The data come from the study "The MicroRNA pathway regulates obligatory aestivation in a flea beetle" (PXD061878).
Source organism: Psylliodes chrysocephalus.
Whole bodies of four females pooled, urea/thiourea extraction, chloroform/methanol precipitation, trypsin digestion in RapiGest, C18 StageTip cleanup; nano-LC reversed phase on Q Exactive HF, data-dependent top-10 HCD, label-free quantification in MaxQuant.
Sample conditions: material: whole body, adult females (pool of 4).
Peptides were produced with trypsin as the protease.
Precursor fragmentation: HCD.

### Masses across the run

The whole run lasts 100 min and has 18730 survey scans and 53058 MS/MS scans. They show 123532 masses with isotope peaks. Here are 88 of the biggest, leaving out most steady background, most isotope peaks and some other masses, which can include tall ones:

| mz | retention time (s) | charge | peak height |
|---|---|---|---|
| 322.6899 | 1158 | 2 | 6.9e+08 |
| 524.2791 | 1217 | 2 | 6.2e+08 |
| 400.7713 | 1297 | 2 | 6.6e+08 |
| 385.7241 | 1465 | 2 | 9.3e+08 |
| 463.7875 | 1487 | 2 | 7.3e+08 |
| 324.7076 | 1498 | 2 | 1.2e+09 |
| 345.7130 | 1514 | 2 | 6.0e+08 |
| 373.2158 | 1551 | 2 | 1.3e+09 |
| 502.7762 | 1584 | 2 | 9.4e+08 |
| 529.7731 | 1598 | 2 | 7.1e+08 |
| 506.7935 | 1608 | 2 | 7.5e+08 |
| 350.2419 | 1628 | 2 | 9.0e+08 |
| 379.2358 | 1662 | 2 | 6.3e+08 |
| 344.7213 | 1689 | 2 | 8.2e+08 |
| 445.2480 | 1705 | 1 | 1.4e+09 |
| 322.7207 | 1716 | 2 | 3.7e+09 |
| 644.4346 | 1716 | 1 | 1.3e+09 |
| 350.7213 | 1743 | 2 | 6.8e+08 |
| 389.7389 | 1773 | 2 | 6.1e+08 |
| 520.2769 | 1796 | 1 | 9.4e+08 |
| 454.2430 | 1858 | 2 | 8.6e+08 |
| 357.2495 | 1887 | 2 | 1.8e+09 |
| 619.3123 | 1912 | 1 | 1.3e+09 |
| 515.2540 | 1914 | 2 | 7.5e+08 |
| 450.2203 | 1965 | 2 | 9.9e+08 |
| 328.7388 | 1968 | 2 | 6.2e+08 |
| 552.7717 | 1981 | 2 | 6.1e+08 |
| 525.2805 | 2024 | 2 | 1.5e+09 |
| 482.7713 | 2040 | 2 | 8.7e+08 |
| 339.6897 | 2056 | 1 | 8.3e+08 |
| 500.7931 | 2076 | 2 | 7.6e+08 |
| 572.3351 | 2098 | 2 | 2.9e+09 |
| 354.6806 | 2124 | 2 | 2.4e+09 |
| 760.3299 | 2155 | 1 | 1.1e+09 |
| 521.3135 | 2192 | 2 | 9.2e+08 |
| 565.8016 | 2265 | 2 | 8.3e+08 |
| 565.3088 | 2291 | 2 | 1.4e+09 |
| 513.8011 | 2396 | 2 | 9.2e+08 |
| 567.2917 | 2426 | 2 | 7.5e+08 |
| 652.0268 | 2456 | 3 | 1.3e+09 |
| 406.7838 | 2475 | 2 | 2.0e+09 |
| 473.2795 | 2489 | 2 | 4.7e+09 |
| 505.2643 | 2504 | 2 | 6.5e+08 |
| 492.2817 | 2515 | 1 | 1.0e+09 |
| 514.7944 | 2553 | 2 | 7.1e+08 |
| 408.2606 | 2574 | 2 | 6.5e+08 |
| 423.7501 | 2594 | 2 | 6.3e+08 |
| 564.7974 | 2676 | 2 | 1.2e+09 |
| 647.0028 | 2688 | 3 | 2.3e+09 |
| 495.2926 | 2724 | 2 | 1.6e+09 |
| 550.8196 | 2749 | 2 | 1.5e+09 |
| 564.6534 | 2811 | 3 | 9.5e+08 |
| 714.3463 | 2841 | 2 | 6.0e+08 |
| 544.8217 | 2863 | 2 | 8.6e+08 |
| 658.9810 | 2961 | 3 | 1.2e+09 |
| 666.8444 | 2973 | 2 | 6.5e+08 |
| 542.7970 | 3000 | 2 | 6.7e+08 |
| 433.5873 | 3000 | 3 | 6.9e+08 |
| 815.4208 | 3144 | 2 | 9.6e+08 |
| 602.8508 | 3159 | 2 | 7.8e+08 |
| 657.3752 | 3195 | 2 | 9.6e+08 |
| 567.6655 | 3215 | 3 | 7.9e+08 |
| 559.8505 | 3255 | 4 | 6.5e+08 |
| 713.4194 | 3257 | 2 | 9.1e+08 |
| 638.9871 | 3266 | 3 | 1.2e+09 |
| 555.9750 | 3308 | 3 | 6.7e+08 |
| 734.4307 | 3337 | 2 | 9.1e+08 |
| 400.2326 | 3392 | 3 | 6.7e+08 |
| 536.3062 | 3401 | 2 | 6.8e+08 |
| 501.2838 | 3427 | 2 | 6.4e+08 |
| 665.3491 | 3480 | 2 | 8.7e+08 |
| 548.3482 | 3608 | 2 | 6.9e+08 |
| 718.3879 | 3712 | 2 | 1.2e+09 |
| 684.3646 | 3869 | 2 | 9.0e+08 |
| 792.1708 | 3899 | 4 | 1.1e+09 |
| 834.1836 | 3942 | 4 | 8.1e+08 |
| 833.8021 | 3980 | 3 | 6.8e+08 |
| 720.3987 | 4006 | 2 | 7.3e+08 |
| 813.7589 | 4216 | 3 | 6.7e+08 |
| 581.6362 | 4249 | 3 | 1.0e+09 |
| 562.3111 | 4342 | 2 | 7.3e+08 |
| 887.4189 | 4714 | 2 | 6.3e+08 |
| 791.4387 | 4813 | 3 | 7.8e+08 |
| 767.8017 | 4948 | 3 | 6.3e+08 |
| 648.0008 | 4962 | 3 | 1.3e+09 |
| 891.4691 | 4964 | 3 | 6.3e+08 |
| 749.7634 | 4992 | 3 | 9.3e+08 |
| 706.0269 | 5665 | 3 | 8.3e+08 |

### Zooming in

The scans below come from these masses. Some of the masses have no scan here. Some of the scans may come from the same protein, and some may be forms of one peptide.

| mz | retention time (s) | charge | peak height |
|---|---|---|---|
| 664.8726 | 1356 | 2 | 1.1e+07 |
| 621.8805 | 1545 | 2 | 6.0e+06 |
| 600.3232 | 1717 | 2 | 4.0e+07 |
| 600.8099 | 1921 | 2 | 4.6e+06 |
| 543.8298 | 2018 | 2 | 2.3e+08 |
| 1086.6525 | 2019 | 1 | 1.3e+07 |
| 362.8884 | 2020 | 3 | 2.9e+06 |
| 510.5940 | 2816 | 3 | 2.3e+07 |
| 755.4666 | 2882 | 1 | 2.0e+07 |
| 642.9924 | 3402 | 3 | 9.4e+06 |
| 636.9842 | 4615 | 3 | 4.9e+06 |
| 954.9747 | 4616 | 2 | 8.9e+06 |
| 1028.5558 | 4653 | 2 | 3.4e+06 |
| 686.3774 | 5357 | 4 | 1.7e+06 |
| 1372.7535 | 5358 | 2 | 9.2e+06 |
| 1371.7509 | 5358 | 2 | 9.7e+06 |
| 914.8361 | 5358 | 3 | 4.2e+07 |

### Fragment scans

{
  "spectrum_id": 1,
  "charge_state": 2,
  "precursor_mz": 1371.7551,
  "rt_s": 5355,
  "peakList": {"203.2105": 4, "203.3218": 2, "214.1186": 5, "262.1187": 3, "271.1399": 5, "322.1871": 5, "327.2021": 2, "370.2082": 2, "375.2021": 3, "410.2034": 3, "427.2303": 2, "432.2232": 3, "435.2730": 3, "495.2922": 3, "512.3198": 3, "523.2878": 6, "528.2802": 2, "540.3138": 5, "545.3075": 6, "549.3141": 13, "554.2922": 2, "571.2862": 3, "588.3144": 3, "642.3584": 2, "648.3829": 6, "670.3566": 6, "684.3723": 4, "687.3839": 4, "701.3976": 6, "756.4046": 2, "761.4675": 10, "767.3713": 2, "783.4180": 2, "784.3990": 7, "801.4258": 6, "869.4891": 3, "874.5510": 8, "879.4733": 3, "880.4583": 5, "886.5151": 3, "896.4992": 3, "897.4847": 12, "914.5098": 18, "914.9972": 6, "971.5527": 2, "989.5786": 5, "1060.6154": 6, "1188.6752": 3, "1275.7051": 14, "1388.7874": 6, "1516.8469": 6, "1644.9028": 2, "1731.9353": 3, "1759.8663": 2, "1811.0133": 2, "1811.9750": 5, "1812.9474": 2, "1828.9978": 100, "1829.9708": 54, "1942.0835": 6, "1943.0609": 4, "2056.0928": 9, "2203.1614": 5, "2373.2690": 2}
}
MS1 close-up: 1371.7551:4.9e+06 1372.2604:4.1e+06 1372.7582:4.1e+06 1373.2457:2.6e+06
Identified fragments: b2+ 214.1186 | internal FN 262.1187 | b3+ 271.1399 | y2+ 322.1871 | internal LVN 327.2021 | b4+ 370.2082 | internal LFN 375.2021 | b5-NH3+ 410.2034 | b5+ 427.2303 | internal GLFN 432.2232 | y3+ 435.2730 | a6+ 512.3198 | b6-NH3+ 523.2878 | b6+ 540.3138 | y4+ 549.3141 | internal PSQQI 554.2922 | y5+ 648.3829 | b7-NH3+ 670.3566 | b7+ 687.3839 | y6+ 761.4675 | b8-H2O+ 783.4180 | b8-NH3+ 784.3990 | b8+ 801.4258 | y7+ 874.5510 | a9+ 886.5151 | b9-H2O+ 896.4992 | b9-NH3+ 897.4847 | b9+ 914.5098 | y16++ 914.9972 | y8+ 989.5786 | y9+ 1060.6154 | y10+ 1188.6752 | y11+ 1275.7051 | y12+ 1388.7874 | y13+ 1516.8469 | y14+ 1644.9028 | y15+ 1731.9353 | y16-NH3+ 1811.9750 | y16+ 1828.9978 | y17+ 1942.0835
Peptide matches:
1. NVGVGLFNIPSQQISQADILVNIFR: 0.99

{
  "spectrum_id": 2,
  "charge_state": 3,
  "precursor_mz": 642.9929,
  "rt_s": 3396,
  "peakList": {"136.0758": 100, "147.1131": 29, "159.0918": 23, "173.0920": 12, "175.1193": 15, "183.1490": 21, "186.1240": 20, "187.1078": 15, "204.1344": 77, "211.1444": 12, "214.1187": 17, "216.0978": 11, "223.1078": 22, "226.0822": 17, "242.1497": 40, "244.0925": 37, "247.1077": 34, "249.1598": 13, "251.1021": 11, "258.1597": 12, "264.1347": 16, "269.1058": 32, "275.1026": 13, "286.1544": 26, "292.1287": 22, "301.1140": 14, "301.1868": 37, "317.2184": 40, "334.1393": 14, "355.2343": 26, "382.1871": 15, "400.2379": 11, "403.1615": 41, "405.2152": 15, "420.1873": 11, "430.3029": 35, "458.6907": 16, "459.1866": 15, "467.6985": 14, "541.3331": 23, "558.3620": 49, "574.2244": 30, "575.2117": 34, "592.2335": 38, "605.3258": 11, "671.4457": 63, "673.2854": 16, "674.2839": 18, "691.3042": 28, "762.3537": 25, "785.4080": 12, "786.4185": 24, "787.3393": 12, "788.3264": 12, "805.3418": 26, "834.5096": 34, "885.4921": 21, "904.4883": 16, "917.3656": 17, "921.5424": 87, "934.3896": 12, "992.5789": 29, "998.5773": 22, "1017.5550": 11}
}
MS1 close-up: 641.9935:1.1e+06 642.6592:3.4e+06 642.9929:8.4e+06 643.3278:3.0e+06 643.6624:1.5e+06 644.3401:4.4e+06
Identified fragments: immonium Y 136.0758 | y1+ 147.1131 | y2-H2O+ 186.1240 | y2-NH3+ 187.1078 | y2+ 204.1344 | internal VN 214.1187 | internal NE-CO 216.0978 | internal SY-CO 223.1078 | internal NE-H2O 226.0822 | internal IQ 242.1497 | internal NE 244.0925 | internal SY 251.1021 | a2+ 264.1347 | b2-NH3+ 275.1026 | b2+ 292.1287 | internal QGD 301.1140 | y3+ 317.2184 | internal IQL 355.2343 | b3-NH3+ 403.1615 | internal YIQ 405.2152 | b3+ 420.1873 | y4+ 430.3029 | y5-NH3+ 541.3331 | y5+ 558.3620 | b5-H2O+ 574.2244 | b5-NH3+ 575.2117 | b5+ 592.2335 | y6+ 671.4457 | b6-NH3+ 674.2839 | b6+ 691.3042 | b7-H2O+ 787.3393 | b7-NH3+ 788.3264 | b7+ 805.3418 | y7+ 834.5096 | b8-NH3+ 917.3656 | y8+ 921.5424 | b8+ 934.3896 | y9+ 992.5789
Peptide matches:
1. QYQGDVNEASYIQLLGK with an M+1 precursor: 0.99

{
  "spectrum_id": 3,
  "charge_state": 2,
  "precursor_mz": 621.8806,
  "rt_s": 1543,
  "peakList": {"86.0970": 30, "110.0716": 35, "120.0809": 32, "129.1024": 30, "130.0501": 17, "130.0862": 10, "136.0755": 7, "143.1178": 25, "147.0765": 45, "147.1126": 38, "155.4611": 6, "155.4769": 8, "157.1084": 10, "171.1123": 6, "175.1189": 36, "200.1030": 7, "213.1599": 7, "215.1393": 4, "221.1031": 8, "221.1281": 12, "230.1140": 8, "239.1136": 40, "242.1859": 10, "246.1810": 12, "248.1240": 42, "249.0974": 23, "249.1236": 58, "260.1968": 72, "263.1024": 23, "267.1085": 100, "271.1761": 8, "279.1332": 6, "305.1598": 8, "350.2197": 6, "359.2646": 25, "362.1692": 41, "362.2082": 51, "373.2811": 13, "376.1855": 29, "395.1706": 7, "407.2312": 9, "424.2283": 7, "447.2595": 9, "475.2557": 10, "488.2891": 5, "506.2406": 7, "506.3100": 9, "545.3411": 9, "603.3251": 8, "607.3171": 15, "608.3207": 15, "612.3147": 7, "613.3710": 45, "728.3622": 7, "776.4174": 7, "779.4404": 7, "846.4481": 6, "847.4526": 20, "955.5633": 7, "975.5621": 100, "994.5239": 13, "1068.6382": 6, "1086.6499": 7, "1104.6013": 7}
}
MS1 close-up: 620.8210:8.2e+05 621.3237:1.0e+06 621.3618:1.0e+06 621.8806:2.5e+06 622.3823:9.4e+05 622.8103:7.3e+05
Identified fragments: immonium L/I 86.0970 | y1-H2O+ 157.1084 | y1+ 175.1189 | y2-NH3+ 271.1761 | y5+ 545.3411 | precursor-NH3++ 613.3710 | b9+ 955.5633 | b10+ 1068.6382 | y10+ 1086.6499
Peptide matches:
1. RVIVTESGIIR: 0.65

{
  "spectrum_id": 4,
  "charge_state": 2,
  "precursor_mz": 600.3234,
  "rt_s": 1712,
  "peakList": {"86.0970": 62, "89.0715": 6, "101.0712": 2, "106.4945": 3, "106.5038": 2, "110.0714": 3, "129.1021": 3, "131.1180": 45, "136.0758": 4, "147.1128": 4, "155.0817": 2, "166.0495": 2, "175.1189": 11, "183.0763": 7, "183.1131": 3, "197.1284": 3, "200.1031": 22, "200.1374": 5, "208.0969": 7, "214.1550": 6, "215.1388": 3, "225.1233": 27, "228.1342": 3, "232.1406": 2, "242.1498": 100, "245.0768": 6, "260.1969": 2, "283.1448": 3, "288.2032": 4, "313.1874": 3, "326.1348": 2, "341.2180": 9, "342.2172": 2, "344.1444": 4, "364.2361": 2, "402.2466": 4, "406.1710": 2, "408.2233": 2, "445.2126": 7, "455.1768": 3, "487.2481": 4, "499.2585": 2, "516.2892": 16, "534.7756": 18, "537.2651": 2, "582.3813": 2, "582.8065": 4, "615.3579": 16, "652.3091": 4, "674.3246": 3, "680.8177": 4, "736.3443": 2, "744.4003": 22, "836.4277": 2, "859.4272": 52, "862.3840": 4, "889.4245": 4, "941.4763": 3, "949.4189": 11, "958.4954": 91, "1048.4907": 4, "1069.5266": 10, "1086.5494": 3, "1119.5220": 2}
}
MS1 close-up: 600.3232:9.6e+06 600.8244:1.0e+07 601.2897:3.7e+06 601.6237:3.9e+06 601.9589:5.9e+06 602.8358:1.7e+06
Identified fragments: immonium L/I 86.0970 | immonium Q 101.0712 | y1+ 175.1189 | internal QV-CO 200.1374 | a2+ 214.1550 | b2-NH3+ 225.1233 | internal QV 228.1342 | b2+ 242.1498 | internal DE 245.0768 | y2+ 288.2032 | internal VDE-H2O 326.1348 | b3+ 341.2180 | internal VDE 344.1444 | y3+ 402.2466 | y4-NH3+ 499.2585 | y4+ 516.2892 | y9-H2O++ 534.7756 | y5+ 615.3579 | y6+ 744.4003 | y7+ 859.4272 | y8-NH3+ 941.4763 | y8+ 958.4954 | y9-NH3+ 1069.5266 | y9+ 1086.5494
Peptide matches:
1. LQVDEVNNIR: 0.99

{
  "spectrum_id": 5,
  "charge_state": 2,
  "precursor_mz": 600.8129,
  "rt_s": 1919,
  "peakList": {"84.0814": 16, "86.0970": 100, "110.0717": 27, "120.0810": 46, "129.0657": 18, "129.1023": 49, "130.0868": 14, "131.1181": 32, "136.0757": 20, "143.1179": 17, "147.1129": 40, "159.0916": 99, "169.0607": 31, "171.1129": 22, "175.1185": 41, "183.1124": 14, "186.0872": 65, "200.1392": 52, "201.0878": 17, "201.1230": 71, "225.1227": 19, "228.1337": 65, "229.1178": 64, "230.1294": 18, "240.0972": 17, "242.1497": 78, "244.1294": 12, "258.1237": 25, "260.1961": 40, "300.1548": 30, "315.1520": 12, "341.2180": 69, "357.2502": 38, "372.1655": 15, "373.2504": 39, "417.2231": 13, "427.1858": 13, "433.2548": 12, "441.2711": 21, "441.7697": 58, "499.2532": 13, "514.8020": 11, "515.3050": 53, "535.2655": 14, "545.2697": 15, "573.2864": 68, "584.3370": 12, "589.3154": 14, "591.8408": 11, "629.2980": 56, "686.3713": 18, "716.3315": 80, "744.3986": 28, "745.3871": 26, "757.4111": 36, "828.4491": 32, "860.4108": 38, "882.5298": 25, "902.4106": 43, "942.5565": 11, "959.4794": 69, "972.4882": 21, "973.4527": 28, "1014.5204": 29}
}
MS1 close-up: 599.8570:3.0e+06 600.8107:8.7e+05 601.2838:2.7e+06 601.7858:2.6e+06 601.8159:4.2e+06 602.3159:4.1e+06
Identified fragments: immonium K-NH3 84.0814 | immonium L/I 86.0970 | y1-H2O+ 129.1023 | y1-NH3+ 130.0868 | y1+ 147.1129 | immonium W 159.0916 | b2-NH3+ 169.0607 | b2+ 186.0872 | b3+ 372.1655 | y9-NH3++ 499.2532 | y5+ 573.2864 | y6+ 686.3713 | y7+ 757.4111 | y8+ 828.4491 | y9+ 1014.5204
Peptide matches:
1. GQWAALPEAEK with an M+1 precursor: 0.80

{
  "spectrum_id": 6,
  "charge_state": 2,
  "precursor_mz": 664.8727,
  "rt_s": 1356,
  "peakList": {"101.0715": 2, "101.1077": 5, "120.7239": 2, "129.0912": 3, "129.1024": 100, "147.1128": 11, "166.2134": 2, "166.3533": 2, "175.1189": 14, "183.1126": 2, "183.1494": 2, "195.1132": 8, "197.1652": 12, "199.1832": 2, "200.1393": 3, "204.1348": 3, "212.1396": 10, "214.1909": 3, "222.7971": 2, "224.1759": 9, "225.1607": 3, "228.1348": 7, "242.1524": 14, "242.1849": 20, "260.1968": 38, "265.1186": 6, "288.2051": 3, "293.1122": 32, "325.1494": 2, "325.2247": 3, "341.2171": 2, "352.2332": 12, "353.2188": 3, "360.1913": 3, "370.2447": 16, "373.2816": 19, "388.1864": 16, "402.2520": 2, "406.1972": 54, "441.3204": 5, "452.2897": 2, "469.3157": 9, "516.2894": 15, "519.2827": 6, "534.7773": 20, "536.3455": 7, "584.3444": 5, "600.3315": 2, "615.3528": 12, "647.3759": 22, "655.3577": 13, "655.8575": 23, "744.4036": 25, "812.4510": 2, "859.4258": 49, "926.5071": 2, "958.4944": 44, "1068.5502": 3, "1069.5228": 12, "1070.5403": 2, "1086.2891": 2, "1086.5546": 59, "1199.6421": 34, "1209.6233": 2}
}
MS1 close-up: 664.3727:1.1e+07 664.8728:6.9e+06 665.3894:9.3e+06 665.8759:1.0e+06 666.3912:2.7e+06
Identified fragments: immonium Q 101.0715 | a1+ 101.1077 | y1+ 175.1189 | internal QV-CO 200.1393 | a2+ 214.1909 | b2-H2O+ 224.1759 | b2-NH3+ 225.1607 | internal QV 228.1348 | internal LQ 242.1524 | b2+ 242.1849 | y2+ 288.2051 | internal LQV 341.2171 | b3-H2O+ 352.2332 | b3-NH3+ 353.2188 | b3+ 370.2447 | y3+ 402.2520 | a4+ 441.3204 | b4-NH3+ 452.2897 | b4+ 469.3157 | y4+ 516.2894 | y9-H2O++ 534.7773 | b5+ 584.3444 | y10++ 600.3315 | y5+ 615.3528 | precursor-H2O++ 655.3577 | precursor-NH3++ 655.8575 | y6+ 744.4036 | b7+ 812.4510 | y7+ 859.4258 | b8+ 926.5071 | y8+ 958.4944 | y9-H2O+ 1068.5502 | y9-NH3+ 1069.5228 | y9+ 1086.5546 | y10+ 1199.6421
Peptide matches:
1. KLQVDEVNNIR with an M+1 precursor: 0.99

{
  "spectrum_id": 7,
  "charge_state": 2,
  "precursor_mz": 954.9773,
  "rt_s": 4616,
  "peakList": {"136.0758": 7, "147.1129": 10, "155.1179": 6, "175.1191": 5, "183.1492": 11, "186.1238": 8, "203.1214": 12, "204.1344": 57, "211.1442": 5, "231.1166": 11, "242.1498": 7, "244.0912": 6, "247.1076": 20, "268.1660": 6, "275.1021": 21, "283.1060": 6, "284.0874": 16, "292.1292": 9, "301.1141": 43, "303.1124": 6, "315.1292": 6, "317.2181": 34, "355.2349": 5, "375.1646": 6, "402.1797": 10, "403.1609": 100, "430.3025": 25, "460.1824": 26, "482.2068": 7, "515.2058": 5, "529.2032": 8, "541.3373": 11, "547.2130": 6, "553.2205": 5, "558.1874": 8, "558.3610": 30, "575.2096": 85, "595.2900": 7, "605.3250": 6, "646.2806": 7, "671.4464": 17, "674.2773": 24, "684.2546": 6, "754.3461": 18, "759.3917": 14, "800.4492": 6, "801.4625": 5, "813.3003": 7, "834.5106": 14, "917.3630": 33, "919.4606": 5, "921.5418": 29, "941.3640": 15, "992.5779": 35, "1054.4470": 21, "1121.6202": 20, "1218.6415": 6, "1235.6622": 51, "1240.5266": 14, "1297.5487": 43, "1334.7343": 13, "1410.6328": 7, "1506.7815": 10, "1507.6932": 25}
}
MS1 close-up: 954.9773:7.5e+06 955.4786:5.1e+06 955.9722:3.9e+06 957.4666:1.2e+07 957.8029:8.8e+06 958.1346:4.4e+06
Identified fragments: immonium Y 136.0758 | y1+ 147.1129 | y2-H2O+ 186.1238 | y2+ 204.1344 | internal IQ 242.1498 | internal NE 244.0912 | a2+ 247.1076 | b2+ 275.1021 | internal YQ 292.1292 | internal QGD 301.1141 | internal NEA 315.1292 | y3+ 317.2181 | internal IQL 355.2349 | a3+ 375.1646 | b3+ 403.1609 | y4+ 430.3025 | b4+ 460.1824 | y5-NH3+ 541.3373 | a5+ 547.2130 | b5-NH3+ 558.1874 | y5+ 558.3610 | b5+ 575.2096 | a6+ 646.2806 | y6+ 671.4464 | b6+ 674.2773 | y7+ 834.5106 | b8+ 917.3630 | y8+ 921.5418 | y9+ 992.5779 | y10+ 1121.6202 | y11-NH3+ 1218.6415 | y11+ 1235.6622 | y12+ 1334.7343 | y14+ 1506.7815
Peptide matches:
1. [-17.0265]-QYQGDVNEASYIQLLGK: 0.90
Looks chimeric with: VMGNPIGWLQEMC[+57.0215]MSR (2+), giving y1+ 175.1191 | b2+ 231.1166 | b4+ 402.1797 | y4+ 553.2205 | y6+ 813.3003 | y7+ 941.3640 | y8+ 1054.4470 | y9+ 1240.5266 | y10+ 1297.5487 | y11+ 1410.6328 | y12+ 1507.6932

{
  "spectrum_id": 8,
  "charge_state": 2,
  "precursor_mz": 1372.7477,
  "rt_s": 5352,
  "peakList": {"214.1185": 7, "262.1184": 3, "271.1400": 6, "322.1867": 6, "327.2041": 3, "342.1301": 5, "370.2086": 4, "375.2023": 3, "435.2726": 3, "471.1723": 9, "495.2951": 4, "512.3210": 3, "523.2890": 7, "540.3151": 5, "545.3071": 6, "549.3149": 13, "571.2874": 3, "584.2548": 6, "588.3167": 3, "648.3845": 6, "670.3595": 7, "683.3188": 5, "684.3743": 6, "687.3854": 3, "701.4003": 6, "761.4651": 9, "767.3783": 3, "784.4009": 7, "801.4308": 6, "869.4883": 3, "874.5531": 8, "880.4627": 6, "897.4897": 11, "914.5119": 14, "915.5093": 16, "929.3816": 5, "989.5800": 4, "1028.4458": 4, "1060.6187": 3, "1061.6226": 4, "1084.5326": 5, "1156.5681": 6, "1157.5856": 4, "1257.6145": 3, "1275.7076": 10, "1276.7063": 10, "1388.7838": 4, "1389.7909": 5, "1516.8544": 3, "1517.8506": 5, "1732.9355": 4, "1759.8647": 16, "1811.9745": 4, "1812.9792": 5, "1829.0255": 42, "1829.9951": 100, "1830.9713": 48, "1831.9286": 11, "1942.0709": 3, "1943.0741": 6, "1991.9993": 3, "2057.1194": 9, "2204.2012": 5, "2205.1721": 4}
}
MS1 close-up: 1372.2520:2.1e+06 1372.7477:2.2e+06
Identified fragments: b2+ 214.1185 | internal FN 262.1184 | b3+ 271.1400 | y2+ 322.1867 | internal LVN 327.2041 | b4+ 370.2086 | internal LFN 375.2023 | y3+ 435.2726 | a6+ 512.3210 | b6-NH3+ 523.2890 | b6+ 540.3151 | y4+ 549.3149 | y5+ 648.3845 | b7-NH3+ 670.3595 | b7+ 687.3854 | y6+ 761.4651 | b8-NH3+ 784.4009 | b8+ 801.4308 | y7+ 874.5531 | b9-NH3+ 897.4897 | b9+ 914.5119 | y16++ 915.5093 | y8+ 989.5800 | y9+ 1060.6187 | y9+ isotope 1061.6226 | y11+ 1275.7076 | y11+ isotope 1276.7063 | y12+ 1388.7838 | y12+ isotope 1389.7909 | y13+ 1516.8544 | y13+ isotope 1517.8506 | y15+ 1732.9355 | y16-H2O+ 1811.9745 | y16-NH3+ 1812.9792 | y16+ 1829.9951 | y17+ 1943.0741 | y18+ 2057.1194 | y19+ 2204.2012
Peptide matches:
1. NVGVGLFNIPSQ[+0.9840]QISQADILVNIFR with an M+1 precursor: 0.50
2. NVGVGLFNIPSQQ[+0.9840]ISQADILVNIFR with an M+1 precursor: 0.30
3. NVGVGLFNIPSQQISQ[+0.9840]ADILVNIFR with an M+1 precursor: 0.10

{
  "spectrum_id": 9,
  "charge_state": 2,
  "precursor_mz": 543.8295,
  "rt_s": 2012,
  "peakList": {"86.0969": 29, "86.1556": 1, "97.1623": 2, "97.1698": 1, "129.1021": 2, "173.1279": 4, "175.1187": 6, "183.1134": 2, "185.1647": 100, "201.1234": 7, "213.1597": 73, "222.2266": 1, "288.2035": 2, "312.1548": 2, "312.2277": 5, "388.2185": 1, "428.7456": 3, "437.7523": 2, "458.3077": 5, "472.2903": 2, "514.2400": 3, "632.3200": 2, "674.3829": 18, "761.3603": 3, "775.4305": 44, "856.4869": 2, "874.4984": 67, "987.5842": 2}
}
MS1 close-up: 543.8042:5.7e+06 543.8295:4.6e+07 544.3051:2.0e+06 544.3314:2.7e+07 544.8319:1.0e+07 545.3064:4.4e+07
Identified fragments: immonium L/I 86.0969 | internal VT-CO 173.1279 | y1+ 175.1187 | internal VT-H2O 183.1134 | a2+ 185.1647 | internal VT 201.1234 | b2+ 213.1597 | y2+ 288.2035 | b3+ 312.2277 | y7++ 388.2185 | y8-H2O++ 428.7456 | y8++ 437.7523 | y4+ 458.3077 | y6+ 674.3829 | y7+ 775.4305 | y8-H2O+ 856.4869 | y8+ 874.4984 | y9+ 987.5842
Peptide matches:
1. VIVTESGIIR: 0.99

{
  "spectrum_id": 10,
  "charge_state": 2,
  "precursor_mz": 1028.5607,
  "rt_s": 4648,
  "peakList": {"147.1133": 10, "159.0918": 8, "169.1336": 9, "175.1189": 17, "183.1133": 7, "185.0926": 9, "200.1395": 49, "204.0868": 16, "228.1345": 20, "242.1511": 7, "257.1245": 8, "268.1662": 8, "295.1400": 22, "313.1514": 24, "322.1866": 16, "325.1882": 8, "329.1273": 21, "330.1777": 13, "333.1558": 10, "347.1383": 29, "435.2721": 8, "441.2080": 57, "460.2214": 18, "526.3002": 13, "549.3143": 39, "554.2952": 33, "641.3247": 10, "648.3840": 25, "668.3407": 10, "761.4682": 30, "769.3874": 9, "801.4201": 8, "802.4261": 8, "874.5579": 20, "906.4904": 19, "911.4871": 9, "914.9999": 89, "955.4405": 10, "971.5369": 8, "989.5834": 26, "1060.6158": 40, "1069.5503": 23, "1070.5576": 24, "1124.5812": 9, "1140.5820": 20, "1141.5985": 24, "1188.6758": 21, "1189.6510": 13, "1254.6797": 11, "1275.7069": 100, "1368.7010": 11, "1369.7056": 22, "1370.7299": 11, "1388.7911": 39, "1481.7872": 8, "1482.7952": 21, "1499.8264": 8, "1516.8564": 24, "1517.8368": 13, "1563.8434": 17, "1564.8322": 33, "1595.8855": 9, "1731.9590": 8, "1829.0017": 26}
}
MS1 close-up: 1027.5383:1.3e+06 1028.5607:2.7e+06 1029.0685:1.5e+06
Compared with scan 1, the neutral mass is about 686.39 Da lighter. Shared peaks include that scan's y9+, y10+, y11+, y12+, y13+, y15+, y16+ and y16++.
Identified fragments: y1+ 175.1189 | internal PS 185.0926 | a2+ 200.1395 | b2+ 228.1345 | internal QI 242.1511 | internal QQ 257.1245 | internal PSQ-H2O 295.1400 | internal PSQ 313.1514 | y2+ 322.1866 | b3+ 325.1882 | y3+ 435.2721 | internal PSQQ 441.2080 | y4+ 549.3143 | internal PSQQI 554.2952 | internal PSQQIS 641.3247 | y5+ 648.3840 | b6+ 668.3407 | y6+ 761.4682 | y7+ 874.5579 | y16-NH3++ 906.4904 | y16++ 914.9999 | y17++ 971.5369 | y8+ 989.5834 | y9+ 1060.6158 | y10+ 1188.6758 | y11+ 1275.7069 | y12+ 1388.7911 | y13-NH3+ 1499.8264 | y13+ 1516.8564 | y15+ 1731.9590 | y16+ 1829.0017
Peptide matches:
1. NIPSQQISQADILVNIFR: 0.99

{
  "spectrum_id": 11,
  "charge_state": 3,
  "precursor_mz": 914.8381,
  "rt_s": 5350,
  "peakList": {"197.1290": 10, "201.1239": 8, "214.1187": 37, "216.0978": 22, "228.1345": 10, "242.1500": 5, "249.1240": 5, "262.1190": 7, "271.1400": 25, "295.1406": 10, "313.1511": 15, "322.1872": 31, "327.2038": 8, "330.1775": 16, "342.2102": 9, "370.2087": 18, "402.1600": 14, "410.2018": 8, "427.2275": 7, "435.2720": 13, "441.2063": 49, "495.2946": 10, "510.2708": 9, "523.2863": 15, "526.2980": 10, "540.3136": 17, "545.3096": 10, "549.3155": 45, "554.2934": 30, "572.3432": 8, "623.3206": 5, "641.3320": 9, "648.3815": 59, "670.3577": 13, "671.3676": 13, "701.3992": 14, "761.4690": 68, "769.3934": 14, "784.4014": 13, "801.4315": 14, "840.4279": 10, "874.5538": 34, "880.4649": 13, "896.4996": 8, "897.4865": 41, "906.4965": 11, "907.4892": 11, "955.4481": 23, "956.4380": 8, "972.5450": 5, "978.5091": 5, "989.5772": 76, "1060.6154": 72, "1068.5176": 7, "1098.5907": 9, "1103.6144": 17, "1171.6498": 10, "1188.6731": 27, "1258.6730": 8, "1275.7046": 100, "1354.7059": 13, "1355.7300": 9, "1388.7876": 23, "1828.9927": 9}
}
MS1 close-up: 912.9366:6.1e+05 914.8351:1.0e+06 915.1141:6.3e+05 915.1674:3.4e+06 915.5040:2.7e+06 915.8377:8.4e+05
The same neutral mass as scan 1, in a different charge state and at about the same time. Recurring here: scan 1's y6+, y7+, y8+, y9+, y10+, y11+, y12+ and y16+.
Identified fragments: internal IS 201.1239 | b2+ 214.1187 | internal SQ 216.0978 | internal NI 228.1345 | internal QI 242.1500 | internal FN 262.1190 | b3+ 271.1400 | internal PSQ-H2O 295.1406 | internal PSQ 313.1511 | y2+ 322.1872 | internal LVN 327.2038 | b4+ 370.2087 | internal SQAD 402.1600 | b5-NH3+ 410.2018 | b5+ 427.2275 | y3+ 435.2720 | internal PSQQ 441.2063 | y8++ 495.2946 | b6-NH3+ 523.2863 | b6+ 540.3136 | y4+ 549.3155 | internal PSQQI 554.2934 | y5+ 648.3815 | b7-NH3+ 670.3577 | y6+ 761.4690 | b8-NH3+ 784.4014 | b8+ 801.4315 | y7+ 874.5538 | b9-H2O+ 896.4996 | b9-NH3+ 897.4865 | y8-NH3+ 972.5450 | y8+ 989.5772 | y9+ 1060.6154 | b11+ 1098.5907 | y10-NH3+ 1171.6498 | y10+ 1188.6731 | y11-NH3+ 1258.6730 | y11+ 1275.7046 | b13+ 1354.7059 | y12+ 1388.7876 | y16+ 1828.9927
Peptide matches:
1. NVGVGLFNIPSQQISQADILVNIFR: 0.99

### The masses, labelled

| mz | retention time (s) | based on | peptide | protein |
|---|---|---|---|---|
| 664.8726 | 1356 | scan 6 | KLQVDEVNNIR with an M+1 precursor | Uncharacterized protein (A0A9P0CFR6) |
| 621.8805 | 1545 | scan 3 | RVIVTESGIIR (uncertain) | Uncharacterized protein (A0A9P0CFR6), if the peptide is right |
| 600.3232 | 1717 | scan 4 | LQVDEVNNIR | Uncharacterized protein (A0A9P0CFR6) |
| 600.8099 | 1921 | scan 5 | GQWAALPEAEK with an M+1 precursor (uncertain) | HMG box domain-containing protein (A0A9P0GE99), if the peptide is right |
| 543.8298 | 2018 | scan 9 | VIVTESGIIR | Uncharacterized protein (A0A9P0CFR6) |
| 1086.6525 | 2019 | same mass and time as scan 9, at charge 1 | VIVTESGIIR | Uncharacterized protein (A0A9P0CFR6) |
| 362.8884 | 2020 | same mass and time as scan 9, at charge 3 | VIVTESGIIR | Uncharacterized protein (A0A9P0CFR6) |
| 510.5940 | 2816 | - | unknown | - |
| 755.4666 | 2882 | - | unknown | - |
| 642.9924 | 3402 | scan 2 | QYQGDVNEASYIQLLGK with an M+1 precursor | Uncharacterized protein (A0A9P0CFR6) |
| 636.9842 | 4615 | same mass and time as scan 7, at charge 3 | [-17.0265]-QYQGDVNEASYIQLLGK | Uncharacterized protein (A0A9P0CFR6) |
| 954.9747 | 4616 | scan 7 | [-17.0265]-QYQGDVNEASYIQLLGK | Uncharacterized protein (A0A9P0CFR6) |
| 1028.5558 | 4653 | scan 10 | NIPSQQISQADILVNIFR | Uncharacterized protein (A0A9P0CFR6) |
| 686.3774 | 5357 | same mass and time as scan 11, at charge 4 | NVGVGLFNIPSQQISQADILVNIFR | Uncharacterized protein (A0A9P0CFR6) |
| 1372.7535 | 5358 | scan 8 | NVGVGLFNIPSQ[+0.9840]QISQADILVNIFR with an M+1 precursor (uncertain) | Uncharacterized protein (A0A9P0CFR6) |
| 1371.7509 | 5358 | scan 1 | NVGVGLFNIPSQQISQADILVNIFR | Uncharacterized protein (A0A9P0CFR6) |
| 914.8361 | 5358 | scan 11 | NVGVGLFNIPSQQISQADILVNIFR | Uncharacterized protein (A0A9P0CFR6) |

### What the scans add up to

- Scans 1, 2, 4, 6, 7, 8, 9, 10 and 11: 6 peptides of Uncharacterized protein (PSYICH_LOCUS1829, A0A9P0CFR6). These scans cover residues 24-33 and 67-119 of its 554 residues. Scan 3 may belong here too.